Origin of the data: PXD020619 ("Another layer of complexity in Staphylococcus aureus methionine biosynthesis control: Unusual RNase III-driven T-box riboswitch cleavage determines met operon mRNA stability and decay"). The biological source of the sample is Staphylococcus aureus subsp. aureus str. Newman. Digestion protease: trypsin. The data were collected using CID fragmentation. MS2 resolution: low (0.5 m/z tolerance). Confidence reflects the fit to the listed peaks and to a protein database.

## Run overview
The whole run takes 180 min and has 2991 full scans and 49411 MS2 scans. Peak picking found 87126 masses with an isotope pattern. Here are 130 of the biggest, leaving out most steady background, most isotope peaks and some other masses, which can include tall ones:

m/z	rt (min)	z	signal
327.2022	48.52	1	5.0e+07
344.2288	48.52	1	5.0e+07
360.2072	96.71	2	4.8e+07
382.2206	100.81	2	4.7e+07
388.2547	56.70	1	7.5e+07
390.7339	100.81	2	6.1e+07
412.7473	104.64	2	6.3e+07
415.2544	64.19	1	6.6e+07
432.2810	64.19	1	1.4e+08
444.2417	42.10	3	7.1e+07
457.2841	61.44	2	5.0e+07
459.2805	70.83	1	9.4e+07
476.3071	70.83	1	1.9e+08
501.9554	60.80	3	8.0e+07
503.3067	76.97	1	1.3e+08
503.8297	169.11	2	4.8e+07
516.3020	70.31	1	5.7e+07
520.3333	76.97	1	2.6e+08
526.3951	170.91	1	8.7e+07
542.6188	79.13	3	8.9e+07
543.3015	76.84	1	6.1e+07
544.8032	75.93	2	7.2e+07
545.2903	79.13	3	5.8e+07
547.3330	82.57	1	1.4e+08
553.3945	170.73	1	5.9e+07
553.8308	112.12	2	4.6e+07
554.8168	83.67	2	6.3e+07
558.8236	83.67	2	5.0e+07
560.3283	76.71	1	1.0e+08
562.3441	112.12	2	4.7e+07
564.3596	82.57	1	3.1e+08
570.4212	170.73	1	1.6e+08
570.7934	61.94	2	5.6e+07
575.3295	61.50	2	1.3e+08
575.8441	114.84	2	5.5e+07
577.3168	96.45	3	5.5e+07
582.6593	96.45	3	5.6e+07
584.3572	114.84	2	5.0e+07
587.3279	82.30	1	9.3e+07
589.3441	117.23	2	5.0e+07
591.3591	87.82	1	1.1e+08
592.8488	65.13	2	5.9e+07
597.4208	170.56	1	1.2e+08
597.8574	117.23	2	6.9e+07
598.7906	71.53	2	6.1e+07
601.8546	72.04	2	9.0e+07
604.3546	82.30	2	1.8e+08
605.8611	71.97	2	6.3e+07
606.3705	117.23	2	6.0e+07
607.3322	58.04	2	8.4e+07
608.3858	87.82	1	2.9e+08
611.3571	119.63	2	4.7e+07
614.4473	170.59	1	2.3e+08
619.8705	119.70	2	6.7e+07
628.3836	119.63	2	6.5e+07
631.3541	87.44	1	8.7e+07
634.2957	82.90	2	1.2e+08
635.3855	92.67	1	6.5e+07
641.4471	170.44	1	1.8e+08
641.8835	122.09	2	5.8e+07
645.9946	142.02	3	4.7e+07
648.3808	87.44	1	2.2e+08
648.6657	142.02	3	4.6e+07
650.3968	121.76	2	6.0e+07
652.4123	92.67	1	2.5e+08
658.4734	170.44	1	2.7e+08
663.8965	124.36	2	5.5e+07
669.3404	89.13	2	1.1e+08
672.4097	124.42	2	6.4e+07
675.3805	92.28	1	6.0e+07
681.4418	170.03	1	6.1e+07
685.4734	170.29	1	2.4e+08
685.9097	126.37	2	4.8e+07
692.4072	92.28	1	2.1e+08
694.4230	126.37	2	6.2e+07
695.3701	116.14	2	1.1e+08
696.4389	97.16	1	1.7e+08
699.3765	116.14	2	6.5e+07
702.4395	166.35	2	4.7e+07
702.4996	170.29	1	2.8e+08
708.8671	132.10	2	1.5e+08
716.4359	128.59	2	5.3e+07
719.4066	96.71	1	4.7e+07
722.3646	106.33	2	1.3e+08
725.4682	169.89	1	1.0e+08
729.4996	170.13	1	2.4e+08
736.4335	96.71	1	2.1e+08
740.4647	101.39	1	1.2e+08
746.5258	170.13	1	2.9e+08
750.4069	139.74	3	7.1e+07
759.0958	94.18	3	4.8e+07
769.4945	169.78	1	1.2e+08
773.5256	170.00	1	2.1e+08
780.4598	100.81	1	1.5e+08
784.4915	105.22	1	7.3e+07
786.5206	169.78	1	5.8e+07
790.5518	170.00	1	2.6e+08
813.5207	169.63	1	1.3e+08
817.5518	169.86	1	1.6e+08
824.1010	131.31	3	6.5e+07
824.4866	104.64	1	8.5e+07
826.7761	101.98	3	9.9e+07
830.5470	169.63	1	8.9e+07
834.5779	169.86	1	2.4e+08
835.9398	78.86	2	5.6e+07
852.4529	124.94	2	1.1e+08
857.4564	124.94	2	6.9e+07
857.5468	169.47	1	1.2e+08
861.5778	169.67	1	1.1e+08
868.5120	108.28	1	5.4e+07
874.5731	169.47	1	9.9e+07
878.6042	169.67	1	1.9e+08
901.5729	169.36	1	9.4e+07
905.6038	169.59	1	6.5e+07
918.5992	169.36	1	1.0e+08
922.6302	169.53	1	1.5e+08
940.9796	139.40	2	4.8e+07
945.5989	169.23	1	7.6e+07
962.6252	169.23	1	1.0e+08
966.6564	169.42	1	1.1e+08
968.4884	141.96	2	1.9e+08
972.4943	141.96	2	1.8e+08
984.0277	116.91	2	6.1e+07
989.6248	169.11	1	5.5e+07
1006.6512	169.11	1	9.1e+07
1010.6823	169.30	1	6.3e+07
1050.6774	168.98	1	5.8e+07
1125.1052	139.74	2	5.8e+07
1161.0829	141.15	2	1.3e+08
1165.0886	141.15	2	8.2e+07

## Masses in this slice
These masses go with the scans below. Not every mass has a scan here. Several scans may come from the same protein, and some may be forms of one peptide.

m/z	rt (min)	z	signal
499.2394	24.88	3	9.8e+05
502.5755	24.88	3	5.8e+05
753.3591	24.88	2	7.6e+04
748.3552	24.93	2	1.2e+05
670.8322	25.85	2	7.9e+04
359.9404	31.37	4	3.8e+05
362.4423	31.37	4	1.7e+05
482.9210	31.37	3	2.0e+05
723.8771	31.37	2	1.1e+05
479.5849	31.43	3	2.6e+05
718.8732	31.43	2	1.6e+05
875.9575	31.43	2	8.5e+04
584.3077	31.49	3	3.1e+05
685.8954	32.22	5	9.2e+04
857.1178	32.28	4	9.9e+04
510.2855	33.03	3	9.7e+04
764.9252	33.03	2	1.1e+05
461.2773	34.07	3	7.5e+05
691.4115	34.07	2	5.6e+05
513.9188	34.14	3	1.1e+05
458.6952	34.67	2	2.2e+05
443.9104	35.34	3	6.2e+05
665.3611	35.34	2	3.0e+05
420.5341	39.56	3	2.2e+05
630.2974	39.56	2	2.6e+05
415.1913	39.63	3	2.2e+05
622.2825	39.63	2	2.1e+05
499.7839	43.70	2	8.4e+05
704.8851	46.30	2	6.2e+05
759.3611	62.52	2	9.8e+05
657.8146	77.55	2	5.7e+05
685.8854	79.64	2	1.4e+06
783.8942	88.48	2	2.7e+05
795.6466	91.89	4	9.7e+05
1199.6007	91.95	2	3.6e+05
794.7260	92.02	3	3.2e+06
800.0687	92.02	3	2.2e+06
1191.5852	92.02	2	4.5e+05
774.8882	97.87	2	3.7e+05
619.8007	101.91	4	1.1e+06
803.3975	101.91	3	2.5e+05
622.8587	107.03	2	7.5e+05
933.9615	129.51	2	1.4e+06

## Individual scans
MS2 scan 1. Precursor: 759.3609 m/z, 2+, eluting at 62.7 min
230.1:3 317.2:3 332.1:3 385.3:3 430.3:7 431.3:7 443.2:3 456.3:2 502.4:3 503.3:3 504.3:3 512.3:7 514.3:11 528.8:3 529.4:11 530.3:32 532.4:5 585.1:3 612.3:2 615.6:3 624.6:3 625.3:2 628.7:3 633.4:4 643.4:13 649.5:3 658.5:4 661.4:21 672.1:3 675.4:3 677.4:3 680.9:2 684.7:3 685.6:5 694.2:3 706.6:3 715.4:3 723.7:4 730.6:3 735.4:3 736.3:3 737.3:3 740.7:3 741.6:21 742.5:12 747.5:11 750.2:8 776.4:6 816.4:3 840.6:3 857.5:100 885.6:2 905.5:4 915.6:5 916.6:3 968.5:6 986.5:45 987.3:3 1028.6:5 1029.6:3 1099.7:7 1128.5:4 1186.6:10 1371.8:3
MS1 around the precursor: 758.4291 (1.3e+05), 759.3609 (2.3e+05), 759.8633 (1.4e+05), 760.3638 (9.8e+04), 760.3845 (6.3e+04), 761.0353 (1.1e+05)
Peak identities: 503.3 y4, 857.5 y7 +PEQ, 986.5 y8 +E, 1099.7 y9 +L, 1186.6 y10 +S, 658.5 y11++ +E, 332.1 b3 +MAE, 532.4 b5 +SL, 661.4 b6 +E, 1128.5 b10, 1371.8 b12 +NE, 840.6 y7-NH3, 968.5 y8-H2O, 514.3 b5-H2O, 643.4 b6-H2O, 633.4 a6, 750.2 prec-H2O++
Best candidate: MAESLEPEQLNEK (confidence 99%)
From: Acetolactate synthase (ilvB, A0A0H3K9N7)

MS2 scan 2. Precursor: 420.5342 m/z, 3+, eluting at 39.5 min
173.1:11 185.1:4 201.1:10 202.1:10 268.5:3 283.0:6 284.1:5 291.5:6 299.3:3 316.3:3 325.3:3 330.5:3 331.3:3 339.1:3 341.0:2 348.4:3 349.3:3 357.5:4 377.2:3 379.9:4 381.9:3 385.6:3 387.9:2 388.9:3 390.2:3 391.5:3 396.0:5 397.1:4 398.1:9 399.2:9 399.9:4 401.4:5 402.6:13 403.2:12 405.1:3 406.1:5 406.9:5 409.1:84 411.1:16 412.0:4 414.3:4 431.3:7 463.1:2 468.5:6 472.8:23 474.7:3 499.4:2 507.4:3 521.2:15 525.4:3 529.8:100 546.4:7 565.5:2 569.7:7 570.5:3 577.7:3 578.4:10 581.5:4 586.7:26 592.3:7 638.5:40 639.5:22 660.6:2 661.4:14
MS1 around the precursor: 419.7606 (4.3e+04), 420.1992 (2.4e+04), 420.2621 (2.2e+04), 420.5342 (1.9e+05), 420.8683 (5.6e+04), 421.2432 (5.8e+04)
Peak identities: 431.3 y3 +FEK(+8.01), 546.4 y4 +D, 661.4 y5 +D, 399.2 y6++ +K(+8.01), 472.8 y7++ +F, 529.8 y8++ +N, 586.7 y9++ +N, 202.1 b2 +SN, 316.3 b3 +N
Best candidate: SNNFK(+8.01)DDFEK(+8.01) (confidence 99%)
From: Elastin-binding protein EbpS (ebpS, A6QH29)

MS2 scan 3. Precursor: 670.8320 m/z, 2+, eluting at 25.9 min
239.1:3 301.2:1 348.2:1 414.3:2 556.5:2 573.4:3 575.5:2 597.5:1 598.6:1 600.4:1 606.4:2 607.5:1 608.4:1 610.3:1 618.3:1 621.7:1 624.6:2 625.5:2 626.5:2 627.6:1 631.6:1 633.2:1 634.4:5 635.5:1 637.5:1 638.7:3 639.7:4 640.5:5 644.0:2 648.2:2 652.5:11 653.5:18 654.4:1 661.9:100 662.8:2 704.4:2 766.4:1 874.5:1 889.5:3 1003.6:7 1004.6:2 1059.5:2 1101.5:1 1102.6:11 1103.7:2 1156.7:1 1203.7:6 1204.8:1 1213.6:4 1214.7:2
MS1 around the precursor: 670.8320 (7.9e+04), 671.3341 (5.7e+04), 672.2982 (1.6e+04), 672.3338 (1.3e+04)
Peak identities: 889.5 y7, 1003.6 y8 +N, 1102.6 y9 +V, 1203.7 y10 +T, 239.1 b2 +HT, 661.9 prec-H2O++, 1004.6 y8 isotope, 1103.7 y9 isotope, 1204.8 y10 isotope
Best candidate: HTVNGQENLYR(+10.01) (confidence 99%)
From: Elastin-binding protein EbpS (ebpS, A6QH29)

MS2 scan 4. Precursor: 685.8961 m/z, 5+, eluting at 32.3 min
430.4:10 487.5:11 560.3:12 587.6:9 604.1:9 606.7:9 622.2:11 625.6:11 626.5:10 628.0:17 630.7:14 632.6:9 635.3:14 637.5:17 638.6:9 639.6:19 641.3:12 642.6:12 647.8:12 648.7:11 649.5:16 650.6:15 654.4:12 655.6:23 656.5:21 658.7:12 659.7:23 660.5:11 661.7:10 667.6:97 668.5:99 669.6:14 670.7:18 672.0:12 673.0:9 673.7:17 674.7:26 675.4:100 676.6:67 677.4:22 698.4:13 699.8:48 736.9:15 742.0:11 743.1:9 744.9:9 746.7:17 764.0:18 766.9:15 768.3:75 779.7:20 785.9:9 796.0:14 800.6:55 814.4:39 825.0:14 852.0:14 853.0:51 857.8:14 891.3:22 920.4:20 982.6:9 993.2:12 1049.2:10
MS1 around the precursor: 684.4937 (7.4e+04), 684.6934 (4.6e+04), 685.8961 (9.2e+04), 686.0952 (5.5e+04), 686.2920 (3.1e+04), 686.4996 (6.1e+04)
Peak identities: 667.6 y16+++, 1049.2 y17++ +P, 699.8 y17+++, 814.4 y20+++ +SQE, 668.5 b6, 669.6 b6 isotope
Best candidate: QVESSHSTESQEPSHQDSTPQHEEEYYNK(+8.01) (confidence 99%)
From: Elastin-binding protein EbpS (ebpS, A6QH29)

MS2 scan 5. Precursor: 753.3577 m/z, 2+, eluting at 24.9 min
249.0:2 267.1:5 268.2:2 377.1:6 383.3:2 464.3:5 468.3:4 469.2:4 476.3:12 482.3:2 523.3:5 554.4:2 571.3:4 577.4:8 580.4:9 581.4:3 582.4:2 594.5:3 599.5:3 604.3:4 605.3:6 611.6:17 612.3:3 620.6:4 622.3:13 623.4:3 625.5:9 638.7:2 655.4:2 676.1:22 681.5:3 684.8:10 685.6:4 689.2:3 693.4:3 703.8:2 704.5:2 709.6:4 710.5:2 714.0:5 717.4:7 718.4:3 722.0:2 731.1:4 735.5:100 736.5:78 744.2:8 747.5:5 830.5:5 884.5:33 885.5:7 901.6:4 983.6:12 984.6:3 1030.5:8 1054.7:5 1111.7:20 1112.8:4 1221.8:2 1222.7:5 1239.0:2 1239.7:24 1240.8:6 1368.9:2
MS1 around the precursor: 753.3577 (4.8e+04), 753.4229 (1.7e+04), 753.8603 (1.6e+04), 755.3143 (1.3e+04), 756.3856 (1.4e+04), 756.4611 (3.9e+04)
Peak identities: 476.3 y4, 747.5 y7 +AAE, 884.5 y8 +H, 983.6 y9 +V, 1054.7 y10 +A, 1111.7 y11 +G, 1239.7 y12 +Q, 684.8 y13++ +E, 267.1 b2 +HE, 523.3 b5 +QGA, 622.3 b6 +V, 830.5 b8 +HA, 901.6 b9 +A, 1030.5 b10 +E, 611.6 y12-H2O++, 676.1 y13-H2O++, 377.1 b3-H2O, 604.3 b6-H2O, 623.4 b6 isotope, 885.5 y8 isotope, 984.6 y9 isotope, 1112.8 y11 isotope, 1240.8 y12 isotope
Best candidate: HEQGAVHAAEGYAR(+10.01) (confidence 99%)
From: Acetolactate synthase (ilvB, A0A0H3K9N7)

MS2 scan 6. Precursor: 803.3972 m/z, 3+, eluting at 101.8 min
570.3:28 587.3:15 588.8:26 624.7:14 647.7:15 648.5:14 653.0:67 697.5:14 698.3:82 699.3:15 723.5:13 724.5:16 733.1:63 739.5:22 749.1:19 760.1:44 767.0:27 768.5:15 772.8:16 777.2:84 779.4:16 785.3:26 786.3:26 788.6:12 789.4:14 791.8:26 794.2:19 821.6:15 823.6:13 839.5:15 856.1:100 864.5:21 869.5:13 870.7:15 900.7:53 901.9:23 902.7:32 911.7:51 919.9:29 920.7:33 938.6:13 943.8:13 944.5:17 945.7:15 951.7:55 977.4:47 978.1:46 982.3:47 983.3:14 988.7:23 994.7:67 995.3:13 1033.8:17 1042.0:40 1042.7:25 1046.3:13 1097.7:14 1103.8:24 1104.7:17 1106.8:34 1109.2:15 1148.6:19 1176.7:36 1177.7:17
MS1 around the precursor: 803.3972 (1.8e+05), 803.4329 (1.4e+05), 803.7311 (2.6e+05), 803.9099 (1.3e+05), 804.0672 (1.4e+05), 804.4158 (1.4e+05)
Peak identities: 823.6 y7, 951.7 y8 +Q, 1176.7 y10 +PQ, 653.0 y11++ +K, 733.1 y12++ +C(+57.02), 856.1 y14++ +VF, 977.4 y16++ +DQ, 1042.0 y17++ +E, 1106.8 y18++ +E, 570.3 b5, 698.3 b6 +Q, 944.5 b8 +VF, 900.7 b15++, 699.3 b6 isotope, 1177.7 y10 isotope
Best candidate: (+26.02)-LGEEDQVFC(+57.02)KPQQTIEYIGK (confidence 85%)
From: Acetolactate synthase (ilvB, A0A0H3K9N7)

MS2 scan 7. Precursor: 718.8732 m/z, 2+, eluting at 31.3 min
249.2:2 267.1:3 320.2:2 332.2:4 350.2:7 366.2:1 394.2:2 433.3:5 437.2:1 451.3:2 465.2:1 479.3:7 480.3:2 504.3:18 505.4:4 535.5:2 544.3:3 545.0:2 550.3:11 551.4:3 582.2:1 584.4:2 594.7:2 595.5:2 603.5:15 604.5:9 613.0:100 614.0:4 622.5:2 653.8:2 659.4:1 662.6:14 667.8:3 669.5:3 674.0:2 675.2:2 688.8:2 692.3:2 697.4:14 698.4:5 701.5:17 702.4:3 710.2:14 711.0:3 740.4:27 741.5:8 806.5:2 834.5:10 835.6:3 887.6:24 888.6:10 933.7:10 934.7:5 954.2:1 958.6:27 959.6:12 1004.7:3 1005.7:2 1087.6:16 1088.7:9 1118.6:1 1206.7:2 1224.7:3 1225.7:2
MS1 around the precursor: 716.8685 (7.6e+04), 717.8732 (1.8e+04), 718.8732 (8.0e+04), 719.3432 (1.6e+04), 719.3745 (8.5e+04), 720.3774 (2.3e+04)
Peak identities: 433.3 y4, 504.3 y5 +A, 603.5 y6 +V, 740.4 y7 +H, 887.6 y8 +F, 958.6 y9 +A, 1087.6 y10 +E, 544.3 y10++, 1224.7 y11 +H, 613.0 y11++, 662.6 y12++ +V, 350.2 b3 +IVH, 479.3 b4 +E, 550.3 b5 +A, 697.4 b6 +F, 834.5 b7 +H, 933.7 b8 +V, 1004.7 b9 +A, 332.2 b3-H2O, 669.5 a6, 710.2 prec-H2O++, 480.3 b4 isotope, 505.4 y5 isotope, 551.4 b5 isotope, 698.4 b6 isotope, 741.5 y7 isotope, 835.6 b7 isotope, 888.6 y8 isotope, 934.7 b8 isotope, 959.6 y9 isotope, 1005.7 b9 isotope, 1088.7 y10 isotope, 1225.7 y11 isotope
Best candidate: IVHEAFHVANSGR (confidence 99%)
From: Acetolactate synthase (ilvB, A0A0H3K9N7)

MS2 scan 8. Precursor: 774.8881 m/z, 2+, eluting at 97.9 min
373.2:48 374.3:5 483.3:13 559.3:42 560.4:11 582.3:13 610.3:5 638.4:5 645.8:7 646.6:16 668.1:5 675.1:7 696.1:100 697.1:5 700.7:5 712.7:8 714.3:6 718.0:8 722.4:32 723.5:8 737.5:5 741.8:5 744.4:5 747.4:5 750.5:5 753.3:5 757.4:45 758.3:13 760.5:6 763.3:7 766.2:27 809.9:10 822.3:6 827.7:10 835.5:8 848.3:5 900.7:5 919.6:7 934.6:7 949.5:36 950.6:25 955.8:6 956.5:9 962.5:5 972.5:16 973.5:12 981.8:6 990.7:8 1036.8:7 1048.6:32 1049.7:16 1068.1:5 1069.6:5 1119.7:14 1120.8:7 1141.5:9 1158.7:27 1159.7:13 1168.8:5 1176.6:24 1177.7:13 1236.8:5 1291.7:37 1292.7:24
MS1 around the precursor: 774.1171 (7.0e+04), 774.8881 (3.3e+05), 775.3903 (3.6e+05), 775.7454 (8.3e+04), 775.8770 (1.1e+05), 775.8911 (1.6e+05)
Peak identities: 559.3 y4, 722.4 y5 +Y, 835.5 y6 +L, 949.5 y7 +N, 1048.6 y8 +V, 1119.7 y9 +A, 1291.7 y11 +N(+0.98)G, 646.6 y11++, 696.1 y12++ +V, 714.3 b8, 990.7 b10 +LY, 483.3 b6-H2O, 582.3 b7-H2O, 972.5 b10-H2O, 962.5 a10, 373.2 y3 or b4, 1158.7 y10-H2O or b11-H2O, 1176.6 y10 or b11, 766.2 prec-H2O++, 723.5 y5 isotope, 950.6 y7 isotope, 1049.7 y8 isotope, 1120.8 y9 isotope, 1292.7 y11 isotope
Best candidate: GTVN(+0.98)GAVNLYWPEK (confidence 30%) / GTVNGAVN(+0.98)LYWPEK (confidence 5%)
These differ only in where the modification sits.
From: Glucokinase (glk, A0A0H3K8S3), if the peptide is right

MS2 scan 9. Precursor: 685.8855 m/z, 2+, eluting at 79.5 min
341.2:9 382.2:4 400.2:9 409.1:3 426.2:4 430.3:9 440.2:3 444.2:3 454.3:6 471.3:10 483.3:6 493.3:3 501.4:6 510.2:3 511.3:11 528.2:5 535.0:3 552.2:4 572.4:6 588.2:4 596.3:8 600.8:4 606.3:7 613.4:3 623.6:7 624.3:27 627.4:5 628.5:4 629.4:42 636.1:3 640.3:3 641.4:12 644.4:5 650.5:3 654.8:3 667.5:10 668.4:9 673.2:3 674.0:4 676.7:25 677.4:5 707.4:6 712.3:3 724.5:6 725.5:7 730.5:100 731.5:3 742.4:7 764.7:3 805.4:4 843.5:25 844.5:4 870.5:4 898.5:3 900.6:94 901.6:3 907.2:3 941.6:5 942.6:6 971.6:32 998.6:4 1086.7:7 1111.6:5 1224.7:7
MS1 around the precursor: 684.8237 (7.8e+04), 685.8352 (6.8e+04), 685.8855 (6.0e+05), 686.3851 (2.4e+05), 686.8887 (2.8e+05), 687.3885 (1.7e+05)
Peak identities: 430.3 y4, 501.4 y5 +A, 572.4 y6 +A, 629.4 y7 +G, 730.5 y8 +T, 843.5 y9 +I, 900.6 y10 +G, 971.6 y11 +A, 1086.7 y12 +D, 400.2 b4, 471.3 b5 +A, 528.2 b6 +G, 641.4 b7 +I, 742.4 b8 +T, 870.5 b10 +GA, 941.6 b11 +A, 998.6 b12 +G, 1111.6 b13 +L, 1224.7 b14 +I, 382.2 b4-H2O, 454.3 b5-NH3, 510.2 b6-H2O, 511.3 b6-NH3, 624.3 b7-NH3, 724.5 b8-H2O, 725.5 b8-NH3, 613.4 a7, 676.7 prec-H2O++, 731.5 y8 isotope, 844.5 y9 isotope, 901.6 y10 isotope
Best candidate: LGNDAGITGAAGLIK (confidence 99%)
From: Glucokinase (glk, A0A0H3K8S3)

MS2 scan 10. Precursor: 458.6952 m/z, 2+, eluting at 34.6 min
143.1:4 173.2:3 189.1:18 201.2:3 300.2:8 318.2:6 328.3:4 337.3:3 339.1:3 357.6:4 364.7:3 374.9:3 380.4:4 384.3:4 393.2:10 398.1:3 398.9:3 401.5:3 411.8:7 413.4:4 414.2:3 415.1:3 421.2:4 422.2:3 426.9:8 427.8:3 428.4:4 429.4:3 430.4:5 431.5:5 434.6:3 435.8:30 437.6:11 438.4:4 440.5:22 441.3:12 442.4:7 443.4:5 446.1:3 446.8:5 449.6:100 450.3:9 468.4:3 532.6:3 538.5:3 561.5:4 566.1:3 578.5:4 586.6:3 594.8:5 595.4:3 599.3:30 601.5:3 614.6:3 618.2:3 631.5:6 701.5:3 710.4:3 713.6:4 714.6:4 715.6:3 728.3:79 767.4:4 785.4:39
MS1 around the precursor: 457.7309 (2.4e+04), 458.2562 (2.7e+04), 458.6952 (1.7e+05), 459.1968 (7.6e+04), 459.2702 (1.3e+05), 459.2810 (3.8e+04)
Peak identities: 189.1 y2 +GL, 318.2 y3 +E, 339.1 b3 +SNH, 468.4 b4 +E, 599.3 b5 +M, 728.3 b6 +E, 785.4 b7 +G, 393.2 b7++, 710.4 b6-H2O, 767.4 b7-H2O, 449.6 prec-H2O++
Best candidate: SNHEMEGL (confidence 99%)
From: Acetolactate synthase (ilvB, A0A0H3K9N7)

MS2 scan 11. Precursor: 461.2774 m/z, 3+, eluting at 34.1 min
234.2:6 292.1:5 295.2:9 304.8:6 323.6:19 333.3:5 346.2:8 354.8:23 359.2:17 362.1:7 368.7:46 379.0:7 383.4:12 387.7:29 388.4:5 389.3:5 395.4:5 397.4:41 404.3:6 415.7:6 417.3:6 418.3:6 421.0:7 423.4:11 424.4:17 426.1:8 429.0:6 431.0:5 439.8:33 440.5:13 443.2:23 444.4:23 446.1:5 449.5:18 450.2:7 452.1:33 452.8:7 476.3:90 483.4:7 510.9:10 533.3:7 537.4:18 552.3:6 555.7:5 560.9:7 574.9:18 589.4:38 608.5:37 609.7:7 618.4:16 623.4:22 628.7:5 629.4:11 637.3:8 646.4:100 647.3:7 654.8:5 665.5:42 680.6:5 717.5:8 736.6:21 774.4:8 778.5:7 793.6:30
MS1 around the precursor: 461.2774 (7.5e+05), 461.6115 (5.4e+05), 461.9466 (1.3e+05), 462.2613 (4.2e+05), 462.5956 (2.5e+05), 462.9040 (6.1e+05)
Peak identities: 234.2 y2 +SK, 476.3 y4 +NQ, 589.4 y5 +I, 295.2 y5++, 646.4 y6 +G, 717.5 y7 +A, 359.2 y7++, 774.4 y8 +G, 387.7 y8++, 423.4 y9++ +A, 424.4 b4, 537.4 b5 +L, 608.5 b6 +A, 304.8 b6++, 665.5 b7 +G, 333.3 b7++, 736.6 b8 +A, 368.7 b8++, 793.6 b9 +G, 397.4 b9++, 510.9 b11++ +IN, 574.9 b12++ +Q, 629.4 y6-NH3, 618.4 b13++ or y13-H2O++, 647.3 y6 isotope
Best candidate: KPVVLAGAGINQSK (confidence 99%)
From: Acetolactate synthase (ilvB, A0A0H3K9N7)

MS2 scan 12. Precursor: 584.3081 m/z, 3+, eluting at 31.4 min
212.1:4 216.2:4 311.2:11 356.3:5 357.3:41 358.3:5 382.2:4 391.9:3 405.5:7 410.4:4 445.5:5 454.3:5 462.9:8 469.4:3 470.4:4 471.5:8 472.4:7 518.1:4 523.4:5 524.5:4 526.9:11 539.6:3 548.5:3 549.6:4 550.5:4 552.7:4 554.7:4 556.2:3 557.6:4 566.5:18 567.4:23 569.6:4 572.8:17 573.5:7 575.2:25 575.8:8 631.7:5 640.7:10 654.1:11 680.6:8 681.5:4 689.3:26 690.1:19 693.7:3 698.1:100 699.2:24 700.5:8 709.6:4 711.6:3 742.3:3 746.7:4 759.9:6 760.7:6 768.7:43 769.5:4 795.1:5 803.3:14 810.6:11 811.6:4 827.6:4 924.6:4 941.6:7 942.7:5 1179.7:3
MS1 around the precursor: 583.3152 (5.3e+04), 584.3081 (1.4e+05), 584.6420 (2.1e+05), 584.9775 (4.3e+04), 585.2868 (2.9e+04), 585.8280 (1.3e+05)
Peak identities: 357.3 y3 +PLK, 827.6 y7, 941.6 y8 +N, 471.5 y8++, 654.1 y11++ +HEV, 768.7 y13++ +TQ, 216.2 b2 +SK, 445.5 b4 +TQ, 356.3 b6++ +HE, 810.6 b7 +V, 924.6 b8 +N, 462.9 b8++, 526.9 b9++ +Q, 640.7 b11++ +NI, 698.1 b12++ +D, 746.7 b13++ +P, 803.3 b14++ +L, 567.4 y5-H2O, 575.2 b10-H2O++ or b10-NH3++, 689.3 b12-H2O++ or b12-NH3++, 358.3 y3 isotope, 811.6 b7 isotope, 942.7 y8 isotope
Best candidate: SKTQHEVNQNIDPLK (confidence 99%)
From: Acetolactate synthase (ilvB, A0A0H3K9N7)

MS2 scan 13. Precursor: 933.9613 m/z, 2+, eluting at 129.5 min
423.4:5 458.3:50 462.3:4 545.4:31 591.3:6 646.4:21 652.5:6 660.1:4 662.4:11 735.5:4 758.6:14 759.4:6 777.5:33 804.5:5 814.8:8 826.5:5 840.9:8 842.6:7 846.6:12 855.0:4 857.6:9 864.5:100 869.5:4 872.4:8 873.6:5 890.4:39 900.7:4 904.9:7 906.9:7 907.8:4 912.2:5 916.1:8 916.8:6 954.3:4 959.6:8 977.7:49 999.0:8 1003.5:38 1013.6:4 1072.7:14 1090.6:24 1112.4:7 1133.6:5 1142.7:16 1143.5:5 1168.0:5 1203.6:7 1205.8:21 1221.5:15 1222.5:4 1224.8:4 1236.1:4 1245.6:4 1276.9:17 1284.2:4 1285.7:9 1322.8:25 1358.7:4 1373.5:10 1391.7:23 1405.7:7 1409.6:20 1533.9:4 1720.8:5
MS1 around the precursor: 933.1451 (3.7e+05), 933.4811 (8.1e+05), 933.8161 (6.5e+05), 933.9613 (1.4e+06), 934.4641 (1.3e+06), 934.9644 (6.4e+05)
Peak identities: 458.3 y4, 545.4 y5 +S, 646.4 y6 +T, 777.5 y7 +M, 864.5 y8 +S, 977.7 y9 +L, 1205.8 y11 +DI, 1276.9 y12 +A, 1405.7 y13 +E, 1533.9 y14 +Q, 840.9 y15++ +F, 462.3 b4, 591.3 b5 +E, 662.4 b6 +A, 890.4 b8 +DI, 1003.5 b9 +L, 1221.5 b11 +SM, 1322.8 b12 +T, 1409.6 b13 +S, 1720.8 b16 +PIT, 846.6 y8-H2O, 959.6 y9-H2O, 758.6 y14-H2O++, 872.4 b8-H2O, 1203.6 b11-H2O, 1391.7 b13-H2O, 1072.7 y10-H2O or b10-H2O, 1090.6 b10 or y10, 873.6 b8-H2O isotope, 1222.5 b11 isotope
Best candidate: DAFQEADILSMTSPITK (confidence 99%)
From: Acetolactate synthase (ilvB, A0A0H3K9N7)

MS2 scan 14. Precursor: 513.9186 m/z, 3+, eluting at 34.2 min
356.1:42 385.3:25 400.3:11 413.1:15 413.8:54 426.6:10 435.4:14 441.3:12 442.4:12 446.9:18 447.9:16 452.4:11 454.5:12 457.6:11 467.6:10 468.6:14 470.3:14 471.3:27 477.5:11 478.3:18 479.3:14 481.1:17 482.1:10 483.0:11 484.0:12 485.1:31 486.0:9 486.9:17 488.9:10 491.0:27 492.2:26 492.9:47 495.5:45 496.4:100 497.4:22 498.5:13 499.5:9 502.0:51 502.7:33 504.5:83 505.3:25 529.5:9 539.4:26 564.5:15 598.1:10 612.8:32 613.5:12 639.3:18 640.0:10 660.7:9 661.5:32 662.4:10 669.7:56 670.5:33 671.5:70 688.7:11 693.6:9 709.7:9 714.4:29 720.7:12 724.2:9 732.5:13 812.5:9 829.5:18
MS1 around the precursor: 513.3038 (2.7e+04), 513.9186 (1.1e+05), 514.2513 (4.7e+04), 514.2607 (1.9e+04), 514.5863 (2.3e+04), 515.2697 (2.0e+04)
Against scan 2, the neutral mass is about 280.15 Da heavier. Shifted by that mass, divided by the ion's charge: scan 2's y6++ to 539.4 (y8++ here), y7++ to 612.8 (y9++ here), y8++ to 669.7 (y10++ here).
Peak identities: 435.4 y3 +K(+8.01)NR(+10.01), 564.5 y4 +E, 413.8 y6++ +DF, 471.3 y7++ +D, 539.4 y8++ +K(+8.01), 612.8 y9++ +F, 669.7 y10++ +N, 485.1 y11+++ +N, 714.4 b6, 829.5 b7 +D, 488.9 b8++ +F
Best candidate: SNNFK(+8.01)DDFEK(+8.01)NR(+10.01) (confidence 99%)
From: Elastin-binding protein EbpS (ebpS, A6QH29)

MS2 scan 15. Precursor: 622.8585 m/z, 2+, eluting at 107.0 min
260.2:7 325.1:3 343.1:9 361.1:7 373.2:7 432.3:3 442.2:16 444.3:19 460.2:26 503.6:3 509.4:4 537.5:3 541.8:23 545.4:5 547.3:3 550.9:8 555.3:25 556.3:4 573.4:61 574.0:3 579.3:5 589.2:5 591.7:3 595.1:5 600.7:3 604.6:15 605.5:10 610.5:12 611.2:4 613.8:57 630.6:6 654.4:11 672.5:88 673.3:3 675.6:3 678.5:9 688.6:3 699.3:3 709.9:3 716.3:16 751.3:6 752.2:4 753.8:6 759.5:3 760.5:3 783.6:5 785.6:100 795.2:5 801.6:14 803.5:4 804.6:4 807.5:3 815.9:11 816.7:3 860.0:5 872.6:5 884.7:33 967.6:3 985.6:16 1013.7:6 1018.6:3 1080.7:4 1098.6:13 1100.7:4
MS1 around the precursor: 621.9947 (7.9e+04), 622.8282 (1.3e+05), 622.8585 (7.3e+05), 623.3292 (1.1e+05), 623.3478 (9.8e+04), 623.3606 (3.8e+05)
Peak identities: 260.2 y2 +LK, 373.2 y3 +L, 444.3 y4 +A, 672.5 y6 +VE, 785.6 y7 +L, 884.7 y8 +V, 1013.7 y9 +E, 1100.7 y10 +S, 550.9 y10++, 361.1 b4, 460.2 b5 +V, 801.6 b8 +LVE, 872.6 b9 +A, 985.6 b10 +L, 1098.6 b11 +L, 541.8 y10-H2O++, 343.1 b4-H2O, 442.2 b5-H2O, 555.3 b6-H2O, 654.4 b7-H2O, 967.6 b10-H2O, 432.3 a5, 573.4 y5 or b6, 613.8 prec-H2O++, 673.3 y6 isotope
Best candidate: SGSEVLVEALLK (confidence 99%)
From: Acetolactate synthase (ilvB, A0A0H3K9N7)

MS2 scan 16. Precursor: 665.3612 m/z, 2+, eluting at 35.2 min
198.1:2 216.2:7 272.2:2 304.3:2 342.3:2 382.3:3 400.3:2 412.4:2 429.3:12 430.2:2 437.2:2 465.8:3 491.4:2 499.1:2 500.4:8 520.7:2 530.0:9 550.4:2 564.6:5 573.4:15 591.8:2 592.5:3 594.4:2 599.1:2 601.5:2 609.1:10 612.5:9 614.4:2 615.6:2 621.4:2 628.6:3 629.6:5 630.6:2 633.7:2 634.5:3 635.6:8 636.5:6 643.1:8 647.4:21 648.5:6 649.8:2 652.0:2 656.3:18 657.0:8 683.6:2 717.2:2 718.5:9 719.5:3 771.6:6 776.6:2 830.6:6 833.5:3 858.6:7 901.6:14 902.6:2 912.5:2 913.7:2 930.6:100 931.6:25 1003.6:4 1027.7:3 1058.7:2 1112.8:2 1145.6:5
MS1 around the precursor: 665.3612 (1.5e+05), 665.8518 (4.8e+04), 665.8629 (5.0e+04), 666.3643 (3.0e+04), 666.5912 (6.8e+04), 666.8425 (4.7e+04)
Peak identities: 429.3 y4, 500.4 y5 +A, 647.4 y6 +F, 718.5 y7 +A, 833.5 y8 +D, 930.6 y9 +P, 465.8 y9++, 530.0 y10++ +K, 1145.6 y11 +S, 573.4 y11++, 609.1 y12++ +A, 272.2 b3 +LAS, 612.5 b6 +KPD, 830.6 b8 +AF, 901.6 b9 +A, 1112.8 b11 +PN, 412.4 y4-NH3, 912.5 y9-H2O, 382.3 b4-H2O, 594.4 b6-H2O, 656.3 prec-H2O++, 430.2 y4 isotope, 648.5 y6 isotope, 719.5 y7 isotope, 902.6 b9 isotope, 931.6 y9 isotope
Best candidate: LASKPDAFAPNAK (confidence 99%)
From: Acetolactate synthase (ilvB, A0A0H3K9N7)

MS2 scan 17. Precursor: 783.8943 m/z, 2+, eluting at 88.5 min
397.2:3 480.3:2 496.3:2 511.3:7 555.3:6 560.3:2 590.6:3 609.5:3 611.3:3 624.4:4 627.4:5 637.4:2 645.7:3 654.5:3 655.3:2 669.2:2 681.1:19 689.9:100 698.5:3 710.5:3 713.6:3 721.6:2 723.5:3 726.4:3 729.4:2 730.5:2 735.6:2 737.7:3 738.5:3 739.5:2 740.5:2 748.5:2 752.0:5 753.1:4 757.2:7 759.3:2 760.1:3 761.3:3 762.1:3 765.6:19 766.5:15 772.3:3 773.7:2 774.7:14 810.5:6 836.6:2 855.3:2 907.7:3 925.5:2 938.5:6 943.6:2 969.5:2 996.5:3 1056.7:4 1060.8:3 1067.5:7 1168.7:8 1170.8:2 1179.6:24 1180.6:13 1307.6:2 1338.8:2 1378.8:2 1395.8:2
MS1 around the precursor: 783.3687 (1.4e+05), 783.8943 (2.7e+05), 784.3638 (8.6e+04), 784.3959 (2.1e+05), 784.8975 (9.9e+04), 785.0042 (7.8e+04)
Peak identities: 397.2 y3 +SYK, 511.3 y4 +N, 624.4 y5 +I, 810.5 y6 +W, 938.5 y7 +Q, 1067.5 y8 +E, 1168.7 y9 +T, 1378.8 y11 +PL, 689.9 y11++, 943.6 b8, 1056.7 b9 +I, 1170.8 b10 +N, 681.1 y11-H2O++, 611.3 b6-H2O, 925.5 b8-H2O, 729.4 a7, 774.7 prec-H2O++
Best candidate: STPLTEQWINSYK (confidence 99%)
From: Uncharacterized protein (NWMN_2386, A0A0H3KIS6)

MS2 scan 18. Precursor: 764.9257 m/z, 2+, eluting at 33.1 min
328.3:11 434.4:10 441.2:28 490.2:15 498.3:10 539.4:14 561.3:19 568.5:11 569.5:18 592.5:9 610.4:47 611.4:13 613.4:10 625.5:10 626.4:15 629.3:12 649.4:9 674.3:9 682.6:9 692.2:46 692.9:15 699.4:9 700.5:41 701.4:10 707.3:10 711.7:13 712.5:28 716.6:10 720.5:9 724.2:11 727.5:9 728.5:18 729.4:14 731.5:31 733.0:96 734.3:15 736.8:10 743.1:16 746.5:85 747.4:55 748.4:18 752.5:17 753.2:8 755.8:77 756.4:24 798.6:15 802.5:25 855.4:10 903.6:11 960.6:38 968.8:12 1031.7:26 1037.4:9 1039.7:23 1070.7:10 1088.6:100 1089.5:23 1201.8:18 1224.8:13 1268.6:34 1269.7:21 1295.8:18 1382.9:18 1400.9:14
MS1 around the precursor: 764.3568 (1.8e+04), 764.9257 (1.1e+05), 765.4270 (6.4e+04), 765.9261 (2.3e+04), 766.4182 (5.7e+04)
Peak identities: 561.3 y7, 731.5 y9 +GL, 802.5 y10 +A, 903.6 y11 +T, 960.6 y12 +G, 1031.7 y13 +A, 1088.6 y14 +G, 1201.8 y15 +I, 1400.9 y18 +GAA, 328.3 b4, 441.2 b5 +I, 498.3 b6 +G, 569.5 b7 +A, 626.4 b8 +G, 727.5 b9 +T, 798.6 b10 +A, 855.4 b11 +G, 968.8 b12 +L, 1039.7 b13 +A, 1224.8 b16 +GGA, 1295.8 b17 +A, 1382.9 b18 +S, 1070.7 y14-H2O, 692.2 b18++ or y18-H2O++, 755.8 prec-H2O++, 1089.5 y14 isotope
Best candidate: KGAAIGAGTAGLAGGAASK (confidence 99%)
From: Elastin-binding protein EbpS (ebpS, A6QH29)

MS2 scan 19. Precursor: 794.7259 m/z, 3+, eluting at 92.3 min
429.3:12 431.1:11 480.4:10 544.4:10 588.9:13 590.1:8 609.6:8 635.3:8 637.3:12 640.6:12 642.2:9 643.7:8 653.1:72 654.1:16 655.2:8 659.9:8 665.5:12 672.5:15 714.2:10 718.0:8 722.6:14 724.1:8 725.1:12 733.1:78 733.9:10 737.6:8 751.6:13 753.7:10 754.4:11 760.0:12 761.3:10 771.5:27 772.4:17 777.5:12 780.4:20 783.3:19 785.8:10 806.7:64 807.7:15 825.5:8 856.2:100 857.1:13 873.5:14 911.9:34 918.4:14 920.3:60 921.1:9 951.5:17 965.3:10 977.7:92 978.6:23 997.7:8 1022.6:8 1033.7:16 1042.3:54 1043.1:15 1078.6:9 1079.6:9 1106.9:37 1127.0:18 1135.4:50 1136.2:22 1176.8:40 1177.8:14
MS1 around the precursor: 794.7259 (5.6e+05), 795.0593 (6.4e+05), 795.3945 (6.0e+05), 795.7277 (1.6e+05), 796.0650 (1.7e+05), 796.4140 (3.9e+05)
Relative to scan 6, the neutral mass is about 26.01 Da lighter. Recurring here: scan 6's y8, y10, y11++, y12++, y14++, y16++, y17++ and y18++. Shifted by that mass: scan 6's b5 to 544.4, b6 to 672.5, b8 to 918.4.
Peak identities: 480.4 y4, 609.6 y5 +E, 722.6 y6 +I, 951.5 y8 +QT, 1079.6 y9 +Q, 1176.8 y10 +P, 588.9 y10++, 653.1 y11++ +K, 733.1 y12++ +C(+57.02), 806.7 y13++ +F, 856.2 y14++ +V, 920.3 y15++ +Q, 977.7 y16++ +D, 1042.3 y17++ +E, 1106.9 y18++ +E, 1135.4 y19++ +G, 429.3 b4, 544.4 b5 +D, 672.5 b6 +Q, 771.5 b7 +V, 918.4 b8 +F, 1078.6 b9 +C(+57.02), 780.4 b13++, 754.4 b7-NH3, 772.4 b7 isotope, 1177.8 y10 isotope
Best candidate: LGEEDQVFC(+57.02)KPQQTIEYIGK (confidence 99%)
From: Acetolactate synthase (ilvB, A0A0H3K9N7)

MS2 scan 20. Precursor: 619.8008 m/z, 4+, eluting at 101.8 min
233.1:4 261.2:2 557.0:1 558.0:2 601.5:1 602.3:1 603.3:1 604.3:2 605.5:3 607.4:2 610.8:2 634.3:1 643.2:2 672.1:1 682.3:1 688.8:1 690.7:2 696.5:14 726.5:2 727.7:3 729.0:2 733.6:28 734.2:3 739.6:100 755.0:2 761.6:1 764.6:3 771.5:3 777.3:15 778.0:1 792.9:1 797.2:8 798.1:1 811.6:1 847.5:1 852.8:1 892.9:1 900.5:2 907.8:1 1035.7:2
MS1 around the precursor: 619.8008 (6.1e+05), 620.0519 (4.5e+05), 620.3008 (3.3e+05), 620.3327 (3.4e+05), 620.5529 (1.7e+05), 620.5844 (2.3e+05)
Peak identities: 771.5 y6, 558.0 y9++ +TIE, 729.0 y12++ +NVE, 605.5 y15+++ +NDK, 696.5 y17+++ +C(+57.02)L, 739.6 y18+++ +E, 733.6 y18-H2O+++, 233.1 a2, 777.3 b6 or y19+++
Best candidate: FLEC(+57.02)LNDKNVETIEHSDWVK (confidence 99%)
From: Acetolactate synthase (ilvB, A0A0H3K9N7)

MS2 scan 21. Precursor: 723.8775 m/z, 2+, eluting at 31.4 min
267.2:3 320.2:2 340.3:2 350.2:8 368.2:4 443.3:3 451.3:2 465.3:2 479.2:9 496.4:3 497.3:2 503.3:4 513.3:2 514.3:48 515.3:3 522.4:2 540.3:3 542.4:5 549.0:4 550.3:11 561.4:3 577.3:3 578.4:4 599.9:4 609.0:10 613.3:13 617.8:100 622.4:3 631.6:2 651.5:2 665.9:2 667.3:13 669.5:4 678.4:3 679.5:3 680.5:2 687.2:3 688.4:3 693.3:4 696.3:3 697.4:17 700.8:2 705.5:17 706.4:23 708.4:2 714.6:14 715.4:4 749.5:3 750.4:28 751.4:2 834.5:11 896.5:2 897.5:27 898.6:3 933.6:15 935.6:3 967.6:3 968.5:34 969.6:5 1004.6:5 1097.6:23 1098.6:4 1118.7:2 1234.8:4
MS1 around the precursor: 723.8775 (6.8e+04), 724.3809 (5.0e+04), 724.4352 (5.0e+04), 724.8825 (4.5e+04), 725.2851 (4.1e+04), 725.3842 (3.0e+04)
Relative to scan 7, the neutral mass is about 10.01 Da heavier. Recurring here: that scan's b3, b4, b5, b6, b7, b8 and b9. Shifted by that mass: that scan's y4 to 443.3, y5 to 514.3, y6 to 613.3, y7 to 750.4, y8 to 897.5.
Peak identities: 443.3 y4, 514.3 y5 +A, 613.3 y6 +V, 750.4 y7 +H, 897.5 y8 +F, 968.5 y9 +A, 1097.6 y10 +E, 617.8 y11++ +H, 667.3 y12++ +V, 350.2 b3 +IVH, 479.2 b4 +E, 550.3 b5 +A, 697.4 b6 +F, 834.5 b7 +H, 933.6 b8 +V, 1004.6 b9 +A, 1118.7 b10 +N, 609.0 y11-H2O++, 451.3 a4, 522.4 a5, 515.3 y5 isotope, 751.4 y7 isotope, 898.6 y8 isotope, 969.6 y9 isotope, 1098.6 y10 isotope
Best candidate: IVHEAFHVANSGR(+10.01) (confidence 99%)
From: Acetolactate synthase (ilvB, A0A0H3K9N7)

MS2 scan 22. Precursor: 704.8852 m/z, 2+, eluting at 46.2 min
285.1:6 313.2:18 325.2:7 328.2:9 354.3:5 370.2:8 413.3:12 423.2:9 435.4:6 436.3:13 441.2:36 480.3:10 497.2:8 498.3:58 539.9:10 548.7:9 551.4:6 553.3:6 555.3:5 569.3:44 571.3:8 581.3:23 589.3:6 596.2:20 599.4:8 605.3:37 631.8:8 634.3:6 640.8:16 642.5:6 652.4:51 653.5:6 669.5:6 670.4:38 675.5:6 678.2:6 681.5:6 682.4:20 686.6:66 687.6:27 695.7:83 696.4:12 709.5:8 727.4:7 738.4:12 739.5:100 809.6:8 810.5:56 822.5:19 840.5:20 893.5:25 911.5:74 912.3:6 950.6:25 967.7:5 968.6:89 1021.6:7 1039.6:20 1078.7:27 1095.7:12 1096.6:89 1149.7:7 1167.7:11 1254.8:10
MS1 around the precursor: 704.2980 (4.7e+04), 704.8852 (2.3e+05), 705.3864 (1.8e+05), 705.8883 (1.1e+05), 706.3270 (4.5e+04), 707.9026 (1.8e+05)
Relative to scan 18, this peptide measures about 120.08 Da lighter. Shifted by that mass: that scan's y10 to 682.4 (y8 here), y13 to 911.5 (y11 here), y14 to 968.6 (y12 here).
Peak identities: 569.3 y7, 682.4 y8 +L, 739.5 y9 +G, 810.5 y10 +A, 911.5 y11 +T, 968.6 y12 +G, 1039.6 y13 +A, 1096.6 y14 +G, 548.7 y14++, 605.3 y15++ +I, 370.2 b5, 599.4 b8 +AGT, 670.4 b9 +A, 727.4 b10 +G, 840.5 b11 +L, 1167.7 b16, 1254.8 b17 +S, 551.4 y7-H2O, 1021.6 y13-H2O, 539.9 y14-H2O++, 581.3 b8-H2O, 652.4 b9-H2O, 709.5 b10-H2O, 822.5 b11-H2O, 1149.7 b16-H2O, 285.1 a4, 413.3 a6, 571.3 a8, 642.5 a9, 313.2 y3 or b4, 423.2 b6-H2O or y5-H2O, 441.2 y5 or b6, 480.3 b7-H2O or y6-H2O, 498.3 y6 or b7, 893.5 b12-H2O or y11-H2O, 950.6 b13-H2O or y12-H2O, 695.7 prec-H2O++, 653.5 b9-H2O isotope, 912.3 y11 isotope
Best candidate: GAAIGAGTAGLAGGAASK(+8.01) (confidence 99%)
From: Elastin-binding protein EbpS (ebpS, A6QH29)

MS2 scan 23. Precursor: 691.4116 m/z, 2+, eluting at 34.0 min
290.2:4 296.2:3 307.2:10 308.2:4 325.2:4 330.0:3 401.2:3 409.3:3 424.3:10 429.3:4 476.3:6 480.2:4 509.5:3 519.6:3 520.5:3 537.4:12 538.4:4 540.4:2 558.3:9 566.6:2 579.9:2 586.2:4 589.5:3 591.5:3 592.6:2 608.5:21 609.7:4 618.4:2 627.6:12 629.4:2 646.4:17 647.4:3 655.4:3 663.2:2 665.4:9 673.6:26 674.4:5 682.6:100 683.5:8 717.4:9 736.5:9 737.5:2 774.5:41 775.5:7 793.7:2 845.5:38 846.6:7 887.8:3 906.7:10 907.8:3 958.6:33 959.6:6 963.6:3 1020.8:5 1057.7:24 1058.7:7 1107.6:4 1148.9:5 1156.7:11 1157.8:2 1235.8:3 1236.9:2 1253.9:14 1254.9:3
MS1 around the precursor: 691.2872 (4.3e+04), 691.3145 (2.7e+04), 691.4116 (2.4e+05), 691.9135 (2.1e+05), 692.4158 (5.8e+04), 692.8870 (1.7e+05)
Same neutral mass as scan 11, in a different charge state and at about the same time. The peaks in common include that scan's b7, b8, b9, y4, y5, y6, y7 and y8.
Peak identities: 476.3 y4, 589.5 y5 +I, 646.4 y6 +G, 717.4 y7 +A, 774.5 y8 +G, 845.5 y9 +A, 958.6 y10 +L, 1057.7 y11 +V, 1156.7 y12 +V, 1253.9 y13 +P, 627.6 y13++, 325.2 b3 +KPV, 424.3 b4 +V, 537.4 b5 +L, 608.5 b6 +A, 665.4 b7 +G, 736.5 b8 +A, 793.7 b9 +G, 906.7 b10 +I, 1020.8 b11 +N, 1148.9 b12 +Q, 629.4 y6-NH3, 307.2 b3-H2O, 519.6 b5-H2O, 591.5 b6-NH3, 509.5 a5, 682.6 prec-H2O++, 538.4 b5 isotope, 737.5 b8 isotope, 846.6 y9 isotope, 907.8 b10 isotope, 959.6 y10 isotope, 1058.7 y11 isotope, 1157.8 y12 isotope, 1254.9 y13 isotope
Best candidate: KPVVLAGAGINQSK (confidence 99%)
From: Acetolactate synthase (ilvB, A0A0H3K9N7)

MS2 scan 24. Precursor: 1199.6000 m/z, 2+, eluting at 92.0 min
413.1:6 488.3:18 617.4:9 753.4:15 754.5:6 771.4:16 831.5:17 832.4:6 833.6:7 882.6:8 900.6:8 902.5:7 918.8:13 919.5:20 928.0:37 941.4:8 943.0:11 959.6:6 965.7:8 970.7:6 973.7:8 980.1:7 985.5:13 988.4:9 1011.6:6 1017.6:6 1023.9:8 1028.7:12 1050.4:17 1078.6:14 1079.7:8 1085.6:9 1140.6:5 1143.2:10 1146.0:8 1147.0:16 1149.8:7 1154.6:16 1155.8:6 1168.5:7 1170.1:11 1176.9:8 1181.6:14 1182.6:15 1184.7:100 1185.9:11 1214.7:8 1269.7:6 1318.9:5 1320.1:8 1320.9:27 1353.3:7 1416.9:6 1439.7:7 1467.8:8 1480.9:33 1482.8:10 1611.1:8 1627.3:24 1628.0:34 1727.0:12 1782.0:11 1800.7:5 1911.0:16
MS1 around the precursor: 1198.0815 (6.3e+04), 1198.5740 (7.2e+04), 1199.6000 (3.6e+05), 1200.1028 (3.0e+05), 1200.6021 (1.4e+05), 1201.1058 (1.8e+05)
Against scan 19, this peptide measures about 16.03 Da heavier. Shared peaks include scan 19's b7 and b9. Moved by the same mass, divided by the ion's charge: scan 19's y15++ to 928.0, y16++ to 985.5, y17++ to 1050.4, y19++ to 1143.2.
Peak identities: 488.3 y4, 617.4 y5 +E, 831.5 y7 +TI, 959.6 y8 +Q, 1184.7 y10 +PQ, 1320.9 y11 +K(+8.01), 1480.9 y12 +C(+57.02), 1628.0 y13 +F, 1727.0 y14 +V, 928.0 y15++ +Q, 985.5 y16++ +D, 1050.4 y17++ +E, 1143.2 y19++ +GE, 771.4 b7, 1078.6 b9 +FC(+57.02), 1214.7 b10 +K(+8.01), 1439.7 b12 +PQ, 1782.0 b15 +QTI, 1911.0 b16 +E, 1611.1 y13-NH3, 753.4 b7-H2O, 900.6 b8-H2O, 832.4 y7 isotope, 1079.7 b9 isotope, 1185.9 y10 isotope
Best candidate: LGEEDQVFC(+57.02)K(+8.01)PQQTIEYIGK(+8.01) (confidence 99%)
From: Acetolactate synthase (ilvB, A0A0H3K9N7)

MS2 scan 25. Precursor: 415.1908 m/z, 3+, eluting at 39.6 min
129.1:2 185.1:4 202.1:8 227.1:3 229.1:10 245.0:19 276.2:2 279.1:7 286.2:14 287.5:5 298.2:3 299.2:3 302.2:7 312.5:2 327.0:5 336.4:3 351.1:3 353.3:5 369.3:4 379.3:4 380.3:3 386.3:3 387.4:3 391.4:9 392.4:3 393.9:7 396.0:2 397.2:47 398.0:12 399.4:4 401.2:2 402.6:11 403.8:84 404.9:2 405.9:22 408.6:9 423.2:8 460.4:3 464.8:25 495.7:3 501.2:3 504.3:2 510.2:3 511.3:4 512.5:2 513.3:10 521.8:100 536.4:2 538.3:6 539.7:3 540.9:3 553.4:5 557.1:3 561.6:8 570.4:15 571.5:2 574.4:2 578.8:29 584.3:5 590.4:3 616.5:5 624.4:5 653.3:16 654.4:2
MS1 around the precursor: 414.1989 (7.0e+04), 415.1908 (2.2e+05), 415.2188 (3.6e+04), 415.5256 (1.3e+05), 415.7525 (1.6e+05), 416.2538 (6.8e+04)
Compared with scan 2, the neutral mass is about 16.03 Da lighter. Shared peaks include that scan's b2. Shifted by that mass, divided by the ion's charge: scan 2's y6++ to 391.4, y7++ to 464.8, y8++ to 521.8, y9++ to 578.8.
Peak identities: 276.2 y2 +EK, 423.2 y3 +F, 538.3 y4 +D, 653.3 y5 +D, 391.4 y6++ +K, 464.8 y7++ +F, 521.8 y8++ +N, 578.8 y9++ +N, 202.1 b2 +SN, 654.4 y5 isotope
Best candidate: SNNFKDDFEK (confidence 99%)
From: Elastin-binding protein EbpS (ebpS, A6QH29)

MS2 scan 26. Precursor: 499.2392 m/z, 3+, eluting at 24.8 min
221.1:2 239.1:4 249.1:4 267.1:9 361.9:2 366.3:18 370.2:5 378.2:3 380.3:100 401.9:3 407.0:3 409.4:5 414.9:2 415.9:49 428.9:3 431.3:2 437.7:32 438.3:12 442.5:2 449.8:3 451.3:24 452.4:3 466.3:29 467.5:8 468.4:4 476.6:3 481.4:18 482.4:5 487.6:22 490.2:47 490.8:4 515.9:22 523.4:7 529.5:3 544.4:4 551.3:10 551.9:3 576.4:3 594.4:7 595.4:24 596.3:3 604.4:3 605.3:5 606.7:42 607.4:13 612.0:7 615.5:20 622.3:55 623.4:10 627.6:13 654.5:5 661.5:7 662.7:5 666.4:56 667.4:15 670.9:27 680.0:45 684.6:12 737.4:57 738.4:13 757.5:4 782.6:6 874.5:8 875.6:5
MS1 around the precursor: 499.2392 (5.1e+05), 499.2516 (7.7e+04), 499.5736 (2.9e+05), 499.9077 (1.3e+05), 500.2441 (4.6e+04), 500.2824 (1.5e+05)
Against scan 5, this peptide measures about 10.01 Da lighter. Shared peaks include scan 5's b2 and b6. Shifted by that mass, divided by the ion's charge: that scan's y4 to 466.3, y7 to 737.4, y8 to 874.5, y13++ to 680.0.
Peak identities: 409.4 y3 +YAR, 466.3 y4 +G, 595.4 y5 +E, 666.4 y6 +A, 737.4 y7 +A, 874.5 y8 +H, 437.7 y8++, 487.6 y9++ +V, 551.3 y11++ +GA, 615.5 y12++ +Q, 680.0 y13++ +E, 267.1 b2 +HE, 622.3 b6, 380.3 b7++ +H, 415.9 b8++ +A, 451.3 b9++ +A, 515.9 b10++ +E, 544.4 b11++ +G, 661.5 b13++ +YA, 670.9 y13-H2O++, 249.1 b2-H2O, 378.2 b3-NH3, 604.4 b6-H2O, 605.3 b6-NH3, 239.1 a2, 594.4 a6, 596.3 y5 isotope, 623.4 b6 isotope, 667.4 y6 isotope, 738.4 y7 isotope, 875.6 y8 isotope
Best candidate: HEQGAVHAAEGYAR (confidence 99%)
From: Acetolactate synthase (ilvB, A0A0H3K9N7)

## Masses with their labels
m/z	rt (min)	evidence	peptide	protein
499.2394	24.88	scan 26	HEQGAVHAAEGYAR	ilvB
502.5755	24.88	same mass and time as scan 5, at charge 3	HEQGAVHAAEGYAR(+10.01)	ilvB
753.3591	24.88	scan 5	HEQGAVHAAEGYAR(+10.01)	ilvB
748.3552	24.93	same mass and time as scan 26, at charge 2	HEQGAVHAAEGYAR	ilvB
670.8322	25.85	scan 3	HTVNGQENLYR(+10.01)	ebpS
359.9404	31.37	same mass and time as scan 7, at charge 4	IVHEAFHVANSGR	ilvB
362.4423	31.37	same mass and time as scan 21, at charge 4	IVHEAFHVANSGR(+10.01)	ilvB
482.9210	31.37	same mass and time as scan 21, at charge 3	IVHEAFHVANSGR(+10.01)	ilvB
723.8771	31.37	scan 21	IVHEAFHVANSGR(+10.01)	ilvB
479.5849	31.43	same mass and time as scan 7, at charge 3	IVHEAFHVANSGR	ilvB
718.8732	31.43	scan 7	IVHEAFHVANSGR	ilvB
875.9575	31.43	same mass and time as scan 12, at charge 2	SKTQHEVNQNIDPLK	ilvB
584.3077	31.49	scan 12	SKTQHEVNQNIDPLK	ilvB
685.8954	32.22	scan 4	QVESSHSTESQEPSHQDSTPQHEEEYYNK(+8.01)	ebpS
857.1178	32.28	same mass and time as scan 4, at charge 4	QVESSHSTESQEPSHQDSTPQHEEEYYNK(+8.01)	ebpS
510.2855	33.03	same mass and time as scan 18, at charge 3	KGAAIGAGTAGLAGGAASK	ebpS
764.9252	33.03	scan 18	KGAAIGAGTAGLAGGAASK	ebpS
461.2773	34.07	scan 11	KPVVLAGAGINQSK	ilvB
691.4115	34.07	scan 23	KPVVLAGAGINQSK	ilvB
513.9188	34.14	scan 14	SNNFK(+8.01)DDFEK(+8.01)NR(+10.01)	ebpS
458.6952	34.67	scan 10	SNHEMEGL	ilvB
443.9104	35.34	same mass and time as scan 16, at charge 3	LASKPDAFAPNAK	ilvB
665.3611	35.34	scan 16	LASKPDAFAPNAK	ilvB
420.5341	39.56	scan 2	SNNFK(+8.01)DDFEK(+8.01)	ebpS
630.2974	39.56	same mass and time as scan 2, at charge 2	SNNFK(+8.01)DDFEK(+8.01)	ebpS
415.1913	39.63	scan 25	SNNFKDDFEK	ebpS
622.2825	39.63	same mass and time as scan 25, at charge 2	SNNFKDDFEK	ebpS
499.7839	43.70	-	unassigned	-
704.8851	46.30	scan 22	GAAIGAGTAGLAGGAASK(+8.01)	ebpS
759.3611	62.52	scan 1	MAESLEPEQLNEK	ilvB
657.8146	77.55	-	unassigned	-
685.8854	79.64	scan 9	LGNDAGITGAAGLIK	glk
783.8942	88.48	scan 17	STPLTEQWINSYK	Uncharacterized protein (A0A0H3KIS6)
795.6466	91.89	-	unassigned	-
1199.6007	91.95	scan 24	LGEEDQVFC(+57.02)K(+8.01)PQQTIEYIGK(+8.01)	ilvB
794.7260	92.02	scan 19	LGEEDQVFC(+57.02)KPQQTIEYIGK	ilvB
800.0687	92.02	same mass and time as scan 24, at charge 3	LGEEDQVFC(+57.02)K(+8.01)PQQTIEYIGK(+8.01)	ilvB
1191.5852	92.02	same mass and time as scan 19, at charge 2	LGEEDQVFC(+57.02)KPQQTIEYIGK	ilvB
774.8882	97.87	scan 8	GTVN(+0.98)GAVNLYWPEK (only a guess)	glk, if the peptide is right
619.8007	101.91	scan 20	FLEC(+57.02)LNDKNVETIEHSDWVK	ilvB
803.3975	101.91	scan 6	(+26.02)-LGEEDQVFC(+57.02)KPQQTIEYIGK	ilvB
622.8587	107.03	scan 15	SGSEVLVEALLK	ilvB
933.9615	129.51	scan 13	DAFQEADILSMTSPITK	ilvB

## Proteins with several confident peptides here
- Scans 1, 5, 6, 7, 10, 11, 12, 13, 15, 16, 19, 20, 21, 23, 24 and 26: 11 peptides of Acetolactate synthase (ilvB, A0A0H3K9N7). These scans cover residues 2-29, 36-47, 80-93, 141-157, 171-183, 236-249, 315-327, 355-374, 387-406 and 582-589 of its 589 residues.
- Scans 2, 3, 4, 14, 18, 22 and 25: 6 peptides of Elastin-binding protein EbpS (ebpS, A6QH29). These scans cover residues 2-13, 92-120, 264-282 and 439-449 of its 486 residues.